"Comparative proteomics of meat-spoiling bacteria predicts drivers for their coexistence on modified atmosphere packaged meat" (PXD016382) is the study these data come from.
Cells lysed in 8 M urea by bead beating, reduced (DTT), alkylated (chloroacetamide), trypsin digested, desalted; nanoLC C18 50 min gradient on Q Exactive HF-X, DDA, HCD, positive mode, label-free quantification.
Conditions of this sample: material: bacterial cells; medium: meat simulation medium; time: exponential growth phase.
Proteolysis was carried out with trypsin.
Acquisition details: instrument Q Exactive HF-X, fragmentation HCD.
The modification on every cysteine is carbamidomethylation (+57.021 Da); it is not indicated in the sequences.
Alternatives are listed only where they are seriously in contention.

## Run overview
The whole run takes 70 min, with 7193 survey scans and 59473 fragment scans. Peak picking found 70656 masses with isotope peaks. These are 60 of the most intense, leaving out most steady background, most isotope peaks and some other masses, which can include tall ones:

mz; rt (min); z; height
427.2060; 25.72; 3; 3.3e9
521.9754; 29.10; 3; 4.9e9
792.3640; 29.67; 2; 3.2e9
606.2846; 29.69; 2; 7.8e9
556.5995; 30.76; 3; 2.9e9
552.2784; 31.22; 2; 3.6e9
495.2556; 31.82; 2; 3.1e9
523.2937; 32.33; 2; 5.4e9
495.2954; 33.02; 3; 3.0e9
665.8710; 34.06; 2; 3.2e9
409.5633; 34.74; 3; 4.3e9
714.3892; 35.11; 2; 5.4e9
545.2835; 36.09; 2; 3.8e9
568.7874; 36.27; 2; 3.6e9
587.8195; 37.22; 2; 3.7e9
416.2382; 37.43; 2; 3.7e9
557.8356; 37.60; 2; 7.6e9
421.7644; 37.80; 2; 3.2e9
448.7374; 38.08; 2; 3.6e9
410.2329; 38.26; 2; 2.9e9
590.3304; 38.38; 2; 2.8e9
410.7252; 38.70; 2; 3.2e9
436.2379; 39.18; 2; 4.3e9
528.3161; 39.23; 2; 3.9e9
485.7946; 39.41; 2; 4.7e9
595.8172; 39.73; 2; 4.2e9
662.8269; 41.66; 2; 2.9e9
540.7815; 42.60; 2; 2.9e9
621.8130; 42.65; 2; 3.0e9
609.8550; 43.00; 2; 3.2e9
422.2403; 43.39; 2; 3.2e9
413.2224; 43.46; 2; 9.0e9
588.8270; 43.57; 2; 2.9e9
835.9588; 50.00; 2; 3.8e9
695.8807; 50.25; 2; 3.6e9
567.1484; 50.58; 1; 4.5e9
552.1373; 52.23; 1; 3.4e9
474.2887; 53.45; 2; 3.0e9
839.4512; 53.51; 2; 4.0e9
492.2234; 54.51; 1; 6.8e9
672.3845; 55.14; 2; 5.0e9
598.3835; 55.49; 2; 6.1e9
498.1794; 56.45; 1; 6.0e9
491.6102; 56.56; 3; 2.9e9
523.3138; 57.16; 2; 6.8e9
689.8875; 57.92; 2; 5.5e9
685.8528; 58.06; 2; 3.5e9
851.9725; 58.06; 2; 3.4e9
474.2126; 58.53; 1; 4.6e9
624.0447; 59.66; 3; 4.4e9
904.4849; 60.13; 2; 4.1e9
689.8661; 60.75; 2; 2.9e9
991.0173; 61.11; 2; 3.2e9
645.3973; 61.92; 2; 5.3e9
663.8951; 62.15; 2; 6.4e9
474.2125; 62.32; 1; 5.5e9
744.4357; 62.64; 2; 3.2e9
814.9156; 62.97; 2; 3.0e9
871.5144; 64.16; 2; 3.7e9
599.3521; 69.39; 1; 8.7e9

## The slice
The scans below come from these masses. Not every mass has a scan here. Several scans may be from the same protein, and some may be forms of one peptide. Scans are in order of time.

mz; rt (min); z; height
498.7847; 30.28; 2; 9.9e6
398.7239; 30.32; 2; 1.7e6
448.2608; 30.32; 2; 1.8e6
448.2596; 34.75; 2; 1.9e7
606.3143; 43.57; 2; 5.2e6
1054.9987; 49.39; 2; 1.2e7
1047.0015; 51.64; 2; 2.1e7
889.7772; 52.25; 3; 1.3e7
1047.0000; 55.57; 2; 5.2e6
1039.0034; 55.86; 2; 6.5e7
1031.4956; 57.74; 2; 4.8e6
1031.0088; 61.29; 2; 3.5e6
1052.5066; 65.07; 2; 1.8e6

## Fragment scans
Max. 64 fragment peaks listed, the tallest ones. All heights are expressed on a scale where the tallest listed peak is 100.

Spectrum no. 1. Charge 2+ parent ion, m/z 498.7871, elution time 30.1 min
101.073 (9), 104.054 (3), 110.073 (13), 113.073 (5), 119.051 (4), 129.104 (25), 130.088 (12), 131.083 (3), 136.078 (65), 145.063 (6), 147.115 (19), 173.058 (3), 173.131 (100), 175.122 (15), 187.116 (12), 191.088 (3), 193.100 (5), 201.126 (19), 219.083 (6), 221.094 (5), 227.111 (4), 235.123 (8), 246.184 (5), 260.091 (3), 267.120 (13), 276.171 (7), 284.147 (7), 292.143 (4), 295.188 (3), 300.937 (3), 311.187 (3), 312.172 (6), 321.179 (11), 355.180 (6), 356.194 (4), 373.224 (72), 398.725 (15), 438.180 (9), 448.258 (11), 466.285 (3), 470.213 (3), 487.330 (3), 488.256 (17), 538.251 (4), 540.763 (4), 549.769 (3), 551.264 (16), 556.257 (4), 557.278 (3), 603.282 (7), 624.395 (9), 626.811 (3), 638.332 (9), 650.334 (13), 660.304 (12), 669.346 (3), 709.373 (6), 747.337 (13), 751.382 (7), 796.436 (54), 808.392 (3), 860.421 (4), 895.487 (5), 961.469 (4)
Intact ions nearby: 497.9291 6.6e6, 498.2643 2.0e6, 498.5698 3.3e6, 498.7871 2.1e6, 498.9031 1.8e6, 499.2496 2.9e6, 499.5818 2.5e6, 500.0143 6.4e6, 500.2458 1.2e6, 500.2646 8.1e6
Peptide: TVGDHQLVK
Conf.: 99%
Source protein: Glyceraldehyde-3-phosphate dehydrogenase (gap, A0A2R7ZY66)
Peak labels: 147.115 y1; 246.184 y2; 487.330 y4; 624.395 y5; 796.436 y7; 398.725 y7^2+; 448.258 y8^2+; 201.126 b2; 751.382 b7; 129.104 y1-18; 130.088 y1-17; 173.131 a2; 438.180 int(GDHQ); 101.073 imm(Q); 110.073 imm(H)

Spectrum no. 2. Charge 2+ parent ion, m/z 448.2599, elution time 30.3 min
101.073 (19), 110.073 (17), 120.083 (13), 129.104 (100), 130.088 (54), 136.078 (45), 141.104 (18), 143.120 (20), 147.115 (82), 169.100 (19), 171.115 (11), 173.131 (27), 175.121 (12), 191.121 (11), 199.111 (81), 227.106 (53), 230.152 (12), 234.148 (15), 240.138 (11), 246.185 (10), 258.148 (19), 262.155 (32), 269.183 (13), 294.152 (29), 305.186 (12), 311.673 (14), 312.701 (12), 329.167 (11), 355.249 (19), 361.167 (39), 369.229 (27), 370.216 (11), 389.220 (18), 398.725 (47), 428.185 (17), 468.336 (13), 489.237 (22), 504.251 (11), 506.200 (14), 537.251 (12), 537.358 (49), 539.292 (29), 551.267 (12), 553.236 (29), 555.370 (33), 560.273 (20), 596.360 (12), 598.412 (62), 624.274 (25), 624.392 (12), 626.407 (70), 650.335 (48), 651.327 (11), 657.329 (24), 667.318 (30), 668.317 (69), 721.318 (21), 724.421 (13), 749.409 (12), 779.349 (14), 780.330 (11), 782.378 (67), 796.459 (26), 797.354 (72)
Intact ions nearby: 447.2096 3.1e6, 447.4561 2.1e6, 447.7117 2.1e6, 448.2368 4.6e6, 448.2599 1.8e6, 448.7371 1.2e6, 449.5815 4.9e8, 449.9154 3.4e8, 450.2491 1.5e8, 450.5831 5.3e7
Relative to scan 1, the neutral mass is about 101.05 Da lighter. Recurring here: scan 1's y1, y2, y5 and y7^2+. Shifted by that mass: that scan's b7 to 650.335 (b6 here).
Peptide: VGDHQLVK
Conf.: 98%
Source protein: Glyceraldehyde-3-phosphate dehydrogenase (gap, A0A2R7ZY66)
Peak labels: 147.115 y1; 246.185 y2; 624.392 y5; 312.701 y5^2+; 370.216 y6^2+; 398.725 y7^2+; 537.251 b5; 650.335 b6; 749.409 b7; 130.088 y1-17; 129.104 a2; 101.073 imm(Q); 110.073 imm(H)

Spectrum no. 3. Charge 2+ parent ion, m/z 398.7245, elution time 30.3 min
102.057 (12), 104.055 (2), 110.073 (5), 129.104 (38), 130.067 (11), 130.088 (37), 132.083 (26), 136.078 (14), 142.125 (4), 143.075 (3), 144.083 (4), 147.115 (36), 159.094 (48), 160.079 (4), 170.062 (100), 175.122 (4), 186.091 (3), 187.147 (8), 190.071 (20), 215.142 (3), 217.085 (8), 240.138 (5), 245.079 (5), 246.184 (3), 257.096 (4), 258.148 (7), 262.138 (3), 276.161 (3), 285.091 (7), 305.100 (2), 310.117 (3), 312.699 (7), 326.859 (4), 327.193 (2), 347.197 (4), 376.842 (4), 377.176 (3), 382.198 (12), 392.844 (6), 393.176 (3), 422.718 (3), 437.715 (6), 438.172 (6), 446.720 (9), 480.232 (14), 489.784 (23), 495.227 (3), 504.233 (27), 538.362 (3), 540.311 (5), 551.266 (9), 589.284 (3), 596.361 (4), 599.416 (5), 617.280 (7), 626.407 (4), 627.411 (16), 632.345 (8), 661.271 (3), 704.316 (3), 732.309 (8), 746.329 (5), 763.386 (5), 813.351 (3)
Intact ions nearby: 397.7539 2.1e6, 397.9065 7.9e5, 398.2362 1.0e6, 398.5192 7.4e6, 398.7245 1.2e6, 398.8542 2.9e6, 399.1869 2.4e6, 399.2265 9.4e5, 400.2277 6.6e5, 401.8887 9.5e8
Relative to scan 2, this peptide measures about 99.07 Da lighter. The two peak together, so the shorter may have broken off the longer in the ion source. Recurring here: scan 2's y1, y2 and y5^2+. Moved by the same mass: that scan's b6 to 551.266 (b5 here).
Peptide: GDHQLVK
Conf.: 95%
Source protein: Glyceraldehyde-3-phosphate dehydrogenase (gap, A0A2R7ZY66)
Peak labels: 147.115 y1; 246.184 y2; 312.699 y5^2+; 310.117 b3; 551.266 b5; 129.104 y1-18; 130.088 y1-17; 110.073 imm(H)

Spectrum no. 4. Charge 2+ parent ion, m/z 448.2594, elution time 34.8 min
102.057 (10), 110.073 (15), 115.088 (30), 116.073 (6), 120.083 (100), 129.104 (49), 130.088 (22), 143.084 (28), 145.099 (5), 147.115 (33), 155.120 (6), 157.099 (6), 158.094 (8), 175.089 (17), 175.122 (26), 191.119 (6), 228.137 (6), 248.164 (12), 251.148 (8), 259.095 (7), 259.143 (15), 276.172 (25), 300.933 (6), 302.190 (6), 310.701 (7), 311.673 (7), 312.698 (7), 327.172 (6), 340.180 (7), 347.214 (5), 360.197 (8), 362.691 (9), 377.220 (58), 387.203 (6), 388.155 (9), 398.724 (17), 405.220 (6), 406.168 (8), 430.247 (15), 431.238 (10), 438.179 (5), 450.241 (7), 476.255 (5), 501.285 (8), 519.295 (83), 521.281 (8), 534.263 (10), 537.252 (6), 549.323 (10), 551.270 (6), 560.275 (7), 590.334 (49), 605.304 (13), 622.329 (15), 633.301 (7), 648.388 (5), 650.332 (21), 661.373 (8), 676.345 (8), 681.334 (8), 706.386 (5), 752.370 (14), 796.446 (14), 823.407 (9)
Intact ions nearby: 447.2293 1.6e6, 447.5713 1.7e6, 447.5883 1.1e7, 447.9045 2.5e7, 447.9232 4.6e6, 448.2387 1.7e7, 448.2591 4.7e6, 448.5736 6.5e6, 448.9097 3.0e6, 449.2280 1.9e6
Same precursor as scan 2, but 5 min later. The peaks in common include that scan's b5, b6, y1, y5^2+ and y7^2+.
Peptide: VGDHQLVK
Conf.: 98%
Source protein: Glyceraldehyde-3-phosphate dehydrogenase (gap, A0A2R7ZY66)
Peak labels: 147.115 y1; 312.698 y5^2+; 796.446 y7; 398.724 y7^2+; 157.099 b2; 537.252 b5; 650.332 b6; 130.088 y1-17; 633.301 b6-17; 129.104 a2; 438.179 int(GDHQ); 110.073 imm(H)

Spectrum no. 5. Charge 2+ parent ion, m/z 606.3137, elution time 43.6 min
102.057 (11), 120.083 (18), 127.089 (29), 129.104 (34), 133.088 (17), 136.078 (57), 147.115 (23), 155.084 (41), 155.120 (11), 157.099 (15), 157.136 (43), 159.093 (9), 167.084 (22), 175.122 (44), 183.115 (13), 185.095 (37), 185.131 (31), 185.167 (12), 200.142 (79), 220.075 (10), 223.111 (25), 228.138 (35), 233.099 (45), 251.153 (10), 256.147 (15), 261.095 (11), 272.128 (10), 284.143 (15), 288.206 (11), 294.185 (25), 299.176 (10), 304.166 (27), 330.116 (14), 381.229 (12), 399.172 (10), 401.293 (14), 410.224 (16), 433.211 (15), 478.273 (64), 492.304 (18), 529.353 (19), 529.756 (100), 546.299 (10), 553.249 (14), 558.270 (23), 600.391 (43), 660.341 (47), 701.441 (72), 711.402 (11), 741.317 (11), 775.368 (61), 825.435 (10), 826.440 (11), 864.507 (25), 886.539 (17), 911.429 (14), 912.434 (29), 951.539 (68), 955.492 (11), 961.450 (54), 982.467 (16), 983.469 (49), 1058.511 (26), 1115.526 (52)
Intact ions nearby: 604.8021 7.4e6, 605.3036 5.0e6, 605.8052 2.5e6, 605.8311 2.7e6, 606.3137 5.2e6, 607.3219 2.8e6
Peptide: EMSYTAQLIR
Conf.: 99%
Source protein: Glyceraldehyde-3-phosphate dehydrogenase (gap, A0A2R7ZY66)
Peak labels: 175.122 y1; 288.206 y2; 401.293 y3; 529.353 y4; 600.391 y5; 701.441 y6; 864.507 y7; 951.539 y8; 261.095 b2; 330.116 b3-18; 102.057 a1; 233.099 a2; 136.078 imm(Y)

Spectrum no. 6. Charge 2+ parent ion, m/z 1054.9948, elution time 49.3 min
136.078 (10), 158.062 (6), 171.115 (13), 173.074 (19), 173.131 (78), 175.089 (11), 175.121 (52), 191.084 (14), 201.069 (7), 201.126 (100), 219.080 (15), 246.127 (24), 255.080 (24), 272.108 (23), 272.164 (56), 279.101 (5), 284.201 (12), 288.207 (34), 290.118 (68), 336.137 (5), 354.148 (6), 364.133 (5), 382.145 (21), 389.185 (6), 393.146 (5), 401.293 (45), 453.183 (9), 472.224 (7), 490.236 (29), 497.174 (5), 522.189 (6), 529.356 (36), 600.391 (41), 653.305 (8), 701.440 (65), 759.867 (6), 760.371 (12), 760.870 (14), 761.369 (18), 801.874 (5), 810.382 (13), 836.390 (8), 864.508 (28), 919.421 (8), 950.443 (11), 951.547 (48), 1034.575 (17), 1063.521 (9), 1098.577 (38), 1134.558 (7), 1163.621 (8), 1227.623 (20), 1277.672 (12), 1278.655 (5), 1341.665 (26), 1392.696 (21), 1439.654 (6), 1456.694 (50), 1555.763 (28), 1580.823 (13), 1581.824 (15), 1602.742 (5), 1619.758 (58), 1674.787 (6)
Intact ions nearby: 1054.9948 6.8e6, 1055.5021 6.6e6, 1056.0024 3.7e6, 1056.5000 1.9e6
Relative to scan 5, this peptide measures about 897.36 Da heavier. The peaks in common include scan 5's y1, y2, y3, y4, y5, y6, y7 and y8.
Peptide: TVAW[+31.9898]YDNEM[+15.9949]SYTAQLIR
Conf.: 90%
Source protein: Glyceraldehyde-3-phosphate dehydrogenase (gap, A0A2R7ZY66)
Peak labels: 175.121 y1; 288.207 y2; 401.293 y3; 529.356 y4; 600.391 y5; 701.440 y6; 864.508 y7; 951.547 y8; 1098.577 y9; 1227.623 y10; 1341.665 y11; 1456.694 y12; 1619.758 y13; 810.382 y13^2+; 919.421 y14^2+; 201.126 b2; 272.164 b3; 490.236 b4; 653.305 b5; 1034.575 y9-64; 1163.621 y10-64; 1277.672 y11-64; 1392.696 y12-64; 1555.763 y13-64; 1602.742 y13-17; 801.874 y13-17^2+; 472.224 b4-18; 173.131 a2; 171.115 int(VA); 279.101 int(YD); 290.118 int(AW[+31.9898]); 354.148 int(W[+31.9898]Y-28); 382.145 int(W[+31.9898]Y); 389.185 int(VAW[+31.9898]); 393.146 int(YDN); 453.183 int(AW[+31.9898]Y); 497.174 int(W[+31.9898]YD); 522.189 int(YDNE); 136.078 imm(Y)

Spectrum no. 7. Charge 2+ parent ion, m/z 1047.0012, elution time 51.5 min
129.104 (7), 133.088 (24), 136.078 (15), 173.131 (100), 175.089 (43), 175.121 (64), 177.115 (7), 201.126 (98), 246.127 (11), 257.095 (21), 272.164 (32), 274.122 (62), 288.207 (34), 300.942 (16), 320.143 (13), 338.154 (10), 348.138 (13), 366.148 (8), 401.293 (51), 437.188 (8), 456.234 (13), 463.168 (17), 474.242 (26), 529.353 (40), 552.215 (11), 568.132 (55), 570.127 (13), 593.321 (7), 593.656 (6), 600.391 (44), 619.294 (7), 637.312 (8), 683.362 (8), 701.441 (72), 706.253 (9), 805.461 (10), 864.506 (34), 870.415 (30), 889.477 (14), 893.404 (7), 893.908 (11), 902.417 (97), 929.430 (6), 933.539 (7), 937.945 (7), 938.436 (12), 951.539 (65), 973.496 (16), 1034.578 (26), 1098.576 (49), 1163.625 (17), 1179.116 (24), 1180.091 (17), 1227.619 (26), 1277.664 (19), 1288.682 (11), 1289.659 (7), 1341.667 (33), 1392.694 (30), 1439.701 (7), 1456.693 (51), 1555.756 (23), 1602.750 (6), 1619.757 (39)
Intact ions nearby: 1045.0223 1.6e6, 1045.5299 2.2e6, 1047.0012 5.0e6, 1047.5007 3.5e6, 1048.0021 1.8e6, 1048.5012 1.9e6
Relative to scan 6, the neutral mass is about 15.99 Da lighter. Recurring here: that scan's y6, y7, y8, y9, y10, y11, y12 and y13. Shifted by that mass: scan 6's b4 to 474.242, b5 to 637.312.
Peptide: TVAW[+15.9949]YDNEM[+15.9949]SYTAQLIR
Conf.: 90%
Source protein: Glyceraldehyde-3-phosphate dehydrogenase (gap, A0A2R7ZY66)
Peak labels: 175.121 y1; 288.207 y2; 401.293 y3; 529.353 y4; 600.391 y5; 701.441 y6; 864.506 y7; 951.539 y8; 1098.576 y9; 1227.619 y10; 1341.667 y11; 1456.693 y12; 1619.757 y13; 201.126 b2; 272.164 b3; 474.242 b4; 637.312 b5; 1034.578 y9-64; 1163.625 y10-64; 1277.664 y11-64; 1392.694 y12-64; 1555.756 y13-64; 902.417 y14-18^2+; 938.436 y15-17^2+; 456.234 b4-18; 619.294 b5-18; 173.131 a2; 246.127 int(AW[+15.9949]-28); 274.122 int(AW[+15.9949]); 338.154 int(W[+15.9949]Y-28); 366.148 int(W[+15.9949]Y); 437.188 int(AW[+15.9949]Y); 552.215 int(AW[+15.9949]YD); 136.078 imm(Y)

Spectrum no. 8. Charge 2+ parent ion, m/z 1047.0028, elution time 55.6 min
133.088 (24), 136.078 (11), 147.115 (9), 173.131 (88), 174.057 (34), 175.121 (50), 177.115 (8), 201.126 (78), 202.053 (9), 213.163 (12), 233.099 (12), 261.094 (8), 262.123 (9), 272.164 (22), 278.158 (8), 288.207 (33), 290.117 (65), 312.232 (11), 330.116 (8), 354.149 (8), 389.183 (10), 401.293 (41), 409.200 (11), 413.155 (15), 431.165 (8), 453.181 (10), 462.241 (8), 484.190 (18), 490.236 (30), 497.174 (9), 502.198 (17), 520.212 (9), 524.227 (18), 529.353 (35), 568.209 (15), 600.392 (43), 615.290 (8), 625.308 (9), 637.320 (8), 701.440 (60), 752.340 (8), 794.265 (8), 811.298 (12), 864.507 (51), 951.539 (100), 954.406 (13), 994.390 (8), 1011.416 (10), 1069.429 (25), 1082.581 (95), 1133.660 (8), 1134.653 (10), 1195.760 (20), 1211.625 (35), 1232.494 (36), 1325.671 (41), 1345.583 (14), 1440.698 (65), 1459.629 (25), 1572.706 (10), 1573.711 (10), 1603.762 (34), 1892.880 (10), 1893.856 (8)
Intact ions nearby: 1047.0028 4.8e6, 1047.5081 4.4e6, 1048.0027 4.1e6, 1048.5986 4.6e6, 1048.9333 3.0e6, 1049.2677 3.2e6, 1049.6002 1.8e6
Relative to scan 6, the neutral mass is about 15.98 Da lighter. Shared peaks include that scan's y1, y2, y3, y4, y5, y6, y7 and y8. Shifted by that mass: scan 6's y9 to 1082.581, y10 to 1211.625, y11 to 1325.671, y12 to 1440.698, y13 to 1603.762.
Peptide: TVAW[+31.9898]YDNEMSYTAQLIR
Conf.: 90%
Source protein: Glyceraldehyde-3-phosphate dehydrogenase (gap, A0A2R7ZY66)
Peak labels: 175.121 y1; 288.207 y2; 401.293 y3; 529.353 y4; 600.392 y5; 701.440 y6; 864.507 y7; 951.539 y8; 1082.581 y9; 1211.625 y10; 1325.671 y11; 1440.698 y12; 1603.762 y13; 1892.880 y15; 201.126 b2; 272.164 b3; 490.236 b4; 1011.416 b8; 994.390 b8-17; 173.131 a2; 462.241 a4; 233.099 int(EM-28); 261.094 int(EM); 262.123 int(AW[+31.9898]-28); 290.117 int(AW[+31.9898]); 453.181 int(AW[+31.9898]Y); 497.174 int(W[+31.9898]YD); 568.209 int(AW[+31.9898]YD); 136.078 imm(Y)

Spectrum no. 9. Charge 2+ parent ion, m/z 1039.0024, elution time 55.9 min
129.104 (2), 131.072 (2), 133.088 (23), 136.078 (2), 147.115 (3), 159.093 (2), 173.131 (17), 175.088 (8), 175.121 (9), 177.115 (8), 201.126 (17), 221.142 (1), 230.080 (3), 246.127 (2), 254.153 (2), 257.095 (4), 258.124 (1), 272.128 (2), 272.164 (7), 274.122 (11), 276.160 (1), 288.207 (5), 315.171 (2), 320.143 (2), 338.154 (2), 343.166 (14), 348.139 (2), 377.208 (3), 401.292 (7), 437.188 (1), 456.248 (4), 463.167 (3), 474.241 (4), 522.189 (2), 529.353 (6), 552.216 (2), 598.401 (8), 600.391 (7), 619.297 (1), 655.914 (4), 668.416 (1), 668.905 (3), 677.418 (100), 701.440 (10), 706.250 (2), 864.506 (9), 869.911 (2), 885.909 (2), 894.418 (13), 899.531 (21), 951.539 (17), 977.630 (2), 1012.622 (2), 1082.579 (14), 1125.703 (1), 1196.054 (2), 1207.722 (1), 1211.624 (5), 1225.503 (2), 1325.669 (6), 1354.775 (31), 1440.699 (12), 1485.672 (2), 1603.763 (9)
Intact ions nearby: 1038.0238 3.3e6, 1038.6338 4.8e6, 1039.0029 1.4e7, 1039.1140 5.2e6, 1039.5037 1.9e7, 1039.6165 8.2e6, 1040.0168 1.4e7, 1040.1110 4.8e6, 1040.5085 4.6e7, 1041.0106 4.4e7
Relative to scan 7, this peptide measures about 16.00 Da lighter. The peaks in common include scan 7's y1, y2, y3, y4, y5, y6, y7 and y8. Moved by the same mass: scan 7's y9 to 1082.579, y10 to 1211.624, y11 to 1325.669, y12 to 1440.699, y13 to 1603.763.
Peptide: TVAW[+15.9949]YDNEMSYTAQLIR
Conf.: 99%
Source protein: Glyceraldehyde-3-phosphate dehydrogenase (gap, A0A2R7ZY66)
Peak labels: 175.121 y1; 288.207 y2; 401.292 y3; 529.353 y4; 600.391 y5; 701.440 y6; 864.506 y7; 951.539 y8; 1082.579 y9; 1211.624 y10; 1325.669 y11; 1440.699 y12; 1603.763 y13; 201.126 b2; 272.164 b3; 474.241 b4; 894.418 y14-18^2+; 254.153 b3-18; 619.297 b5-18; 173.131 a2; 437.188 int(AW[+15.9949]Y); 522.189 int(YDNE); 552.216 int(AW[+15.9949]YD); 136.078 imm(Y); 159.093 imm(W)

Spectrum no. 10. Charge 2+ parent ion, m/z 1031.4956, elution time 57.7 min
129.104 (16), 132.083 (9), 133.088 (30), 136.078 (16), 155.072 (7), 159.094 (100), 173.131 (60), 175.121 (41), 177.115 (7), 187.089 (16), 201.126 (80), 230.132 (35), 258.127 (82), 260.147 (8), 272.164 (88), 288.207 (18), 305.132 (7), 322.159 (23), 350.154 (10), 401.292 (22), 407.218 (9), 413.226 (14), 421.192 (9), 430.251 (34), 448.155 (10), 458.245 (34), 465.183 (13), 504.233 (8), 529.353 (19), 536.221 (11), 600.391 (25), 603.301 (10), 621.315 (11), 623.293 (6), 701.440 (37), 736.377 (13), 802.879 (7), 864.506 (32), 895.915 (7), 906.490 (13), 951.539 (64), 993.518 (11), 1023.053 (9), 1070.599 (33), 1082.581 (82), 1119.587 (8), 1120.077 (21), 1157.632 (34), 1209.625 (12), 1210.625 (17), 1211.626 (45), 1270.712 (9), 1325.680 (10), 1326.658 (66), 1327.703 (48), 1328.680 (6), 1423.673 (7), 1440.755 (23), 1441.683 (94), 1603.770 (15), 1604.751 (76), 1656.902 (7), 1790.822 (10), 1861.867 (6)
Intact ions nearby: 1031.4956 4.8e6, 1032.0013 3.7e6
Against scan 9, the neutral mass is about 15.01 Da lighter. The peaks in common include scan 9's y3, y4, y5, y6, y7, y8, y9 and y10.
Peptide: TVAWYDN[+0.9840]EMSYTAQLIR
Conf.: 99%
Source protein: Glyceraldehyde-3-phosphate dehydrogenase (gap, A0A2R7ZY66)
Peak labels: 175.121 y1; 288.207 y2; 401.292 y3; 529.353 y4; 600.391 y5; 701.440 y6; 864.506 y7; 951.539 y8; 1082.581 y9; 1211.626 y10; 1326.658 y11; 1441.683 y12; 1604.751 y13; 802.879 y13^2+; 1790.822 y14; 895.915 y14^2+; 1861.867 y15; 201.126 b2; 272.164 b3; 458.245 b4; 621.315 b5; 1423.673 y12-18; 603.301 b5-18; 173.131 a2; 430.251 a4; 230.132 int(AW-28); 258.127 int(AW); 322.159 int(WY-28); 350.154 int(WY); 421.192 int(AWY); 465.183 int(WYD); 536.221 int(AWYD); 136.078 imm(Y); 159.094 imm(W)

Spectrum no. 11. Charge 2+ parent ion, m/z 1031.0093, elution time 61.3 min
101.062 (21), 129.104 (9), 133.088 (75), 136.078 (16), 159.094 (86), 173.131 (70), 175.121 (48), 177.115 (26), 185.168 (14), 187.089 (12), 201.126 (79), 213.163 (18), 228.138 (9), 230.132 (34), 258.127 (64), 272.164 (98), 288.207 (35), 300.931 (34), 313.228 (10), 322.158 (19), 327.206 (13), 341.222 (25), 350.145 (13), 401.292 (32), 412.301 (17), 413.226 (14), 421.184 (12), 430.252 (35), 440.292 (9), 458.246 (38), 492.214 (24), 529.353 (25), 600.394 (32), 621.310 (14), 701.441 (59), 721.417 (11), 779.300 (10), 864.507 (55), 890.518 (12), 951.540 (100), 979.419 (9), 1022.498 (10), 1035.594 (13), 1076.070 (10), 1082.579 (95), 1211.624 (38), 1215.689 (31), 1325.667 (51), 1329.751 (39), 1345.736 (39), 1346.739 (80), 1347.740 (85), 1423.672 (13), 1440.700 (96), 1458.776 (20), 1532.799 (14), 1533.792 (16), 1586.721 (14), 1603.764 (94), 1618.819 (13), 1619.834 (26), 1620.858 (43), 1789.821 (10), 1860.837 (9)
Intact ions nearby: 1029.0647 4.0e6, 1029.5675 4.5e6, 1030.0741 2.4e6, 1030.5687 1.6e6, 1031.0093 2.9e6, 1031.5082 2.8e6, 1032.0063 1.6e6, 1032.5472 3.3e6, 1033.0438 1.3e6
Relative to scan 10, this peptide measures about 0.97 Da lighter. The peaks in common include scan 10's y3, y4, y5, y6, y7, y8, y9 and y10. Moved by the same mass: that scan's y11 to 1325.667, y12 to 1440.700, y13 to 1603.764.
Peptide: TVAWYDNEMSYTAQLIR
Conf.: 99%
Source protein: Glyceraldehyde-3-phosphate dehydrogenase (gap, A0A2R7ZY66)
Peak labels: 175.121 y1; 288.207 y2; 401.292 y3; 529.353 y4; 600.394 y5; 701.441 y6; 864.507 y7; 951.540 y8; 1082.579 y9; 1211.624 y10; 1325.667 y11; 1440.700 y12; 1603.764 y13; 201.126 b2; 272.164 b3; 458.246 b4; 621.310 b5; 1423.672 y12-17; 173.131 a2; 430.252 a4; 1022.498 precursor-17^2+; 230.132 int(AW-28); 258.127 int(AW); 136.078 imm(Y); 159.094 imm(W)

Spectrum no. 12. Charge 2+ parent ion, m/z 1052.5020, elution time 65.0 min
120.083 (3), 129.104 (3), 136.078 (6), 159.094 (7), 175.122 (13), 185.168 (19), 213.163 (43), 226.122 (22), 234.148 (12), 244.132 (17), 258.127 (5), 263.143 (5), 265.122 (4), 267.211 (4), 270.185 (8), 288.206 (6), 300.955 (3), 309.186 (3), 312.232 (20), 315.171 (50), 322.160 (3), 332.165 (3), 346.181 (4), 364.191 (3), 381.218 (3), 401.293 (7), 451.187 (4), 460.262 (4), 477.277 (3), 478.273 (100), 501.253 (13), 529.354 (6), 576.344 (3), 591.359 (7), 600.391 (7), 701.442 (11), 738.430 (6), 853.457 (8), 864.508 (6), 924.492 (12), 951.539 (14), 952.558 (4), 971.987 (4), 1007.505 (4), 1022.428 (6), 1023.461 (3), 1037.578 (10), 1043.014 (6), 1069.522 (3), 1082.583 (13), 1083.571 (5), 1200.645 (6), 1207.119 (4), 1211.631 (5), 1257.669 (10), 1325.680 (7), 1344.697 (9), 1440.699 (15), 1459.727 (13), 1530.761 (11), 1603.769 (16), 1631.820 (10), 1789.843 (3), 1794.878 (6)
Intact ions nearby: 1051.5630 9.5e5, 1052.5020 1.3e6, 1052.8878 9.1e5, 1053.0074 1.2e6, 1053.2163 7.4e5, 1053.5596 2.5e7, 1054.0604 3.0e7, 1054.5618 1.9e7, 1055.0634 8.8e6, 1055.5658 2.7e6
Against scan 11, the neutral mass is about 42.99 Da heavier. Shared peaks include scan 11's y6, y7, y8, y9, y10, y11, y12 and y13.
Peptide: [+43.0058]-TVAWYDNEMSYTAQLIR
Conf.: 90%
Source protein: Glyceraldehyde-3-phosphate dehydrogenase (gap, A0A2R7ZY66)
Peak labels: 175.122 y1; 288.206 y2; 401.293 y3; 529.354 y4; 600.391 y5; 701.442 y6; 864.508 y7; 951.539 y8; 1082.583 y9; 1211.631 y10; 1325.680 y11; 1440.699 y12; 1603.769 y13; 1789.843 y14; 244.132 b2; 315.171 b3; 501.253 b4; 1022.428 b8; 226.122 b2-18; 136.078 imm(Y); 159.094 imm(W)

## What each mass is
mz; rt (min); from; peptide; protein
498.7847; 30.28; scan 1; TVGDHQLVK; gap
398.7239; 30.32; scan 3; GDHQLVK; gap
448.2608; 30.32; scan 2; VGDHQLVK; gap
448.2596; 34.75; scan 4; VGDHQLVK; gap
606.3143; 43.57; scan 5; EMSYTAQLIR; gap
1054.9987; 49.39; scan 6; TVAW[+31.9898]YDNEM[+15.9949]SYTAQLIR; gap
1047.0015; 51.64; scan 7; TVAW[+15.9949]YDNEM[+15.9949]SYTAQLIR; gap
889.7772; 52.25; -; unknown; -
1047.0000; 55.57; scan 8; TVAW[+31.9898]YDNEMSYTAQLIR; gap
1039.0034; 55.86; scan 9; TVAW[+15.9949]YDNEMSYTAQLIR; gap
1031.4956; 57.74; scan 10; TVAWYDN[+0.9840]EMSYTAQLIR; gap
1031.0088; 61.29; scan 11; TVAWYDNEMSYTAQLIR; gap
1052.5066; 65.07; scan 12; [+43.0058]-TVAWYDNEMSYTAQLIR; gap

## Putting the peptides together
- Scans 1, 2, 3, 4, 5, 6, 7, 8, 9, 10, 11 and 12: 5 peptides of Glyceraldehyde-3-phosphate dehydrogenase (gap, A0A2R7ZY66). These scans cover residues 300-325 of its 334 residues.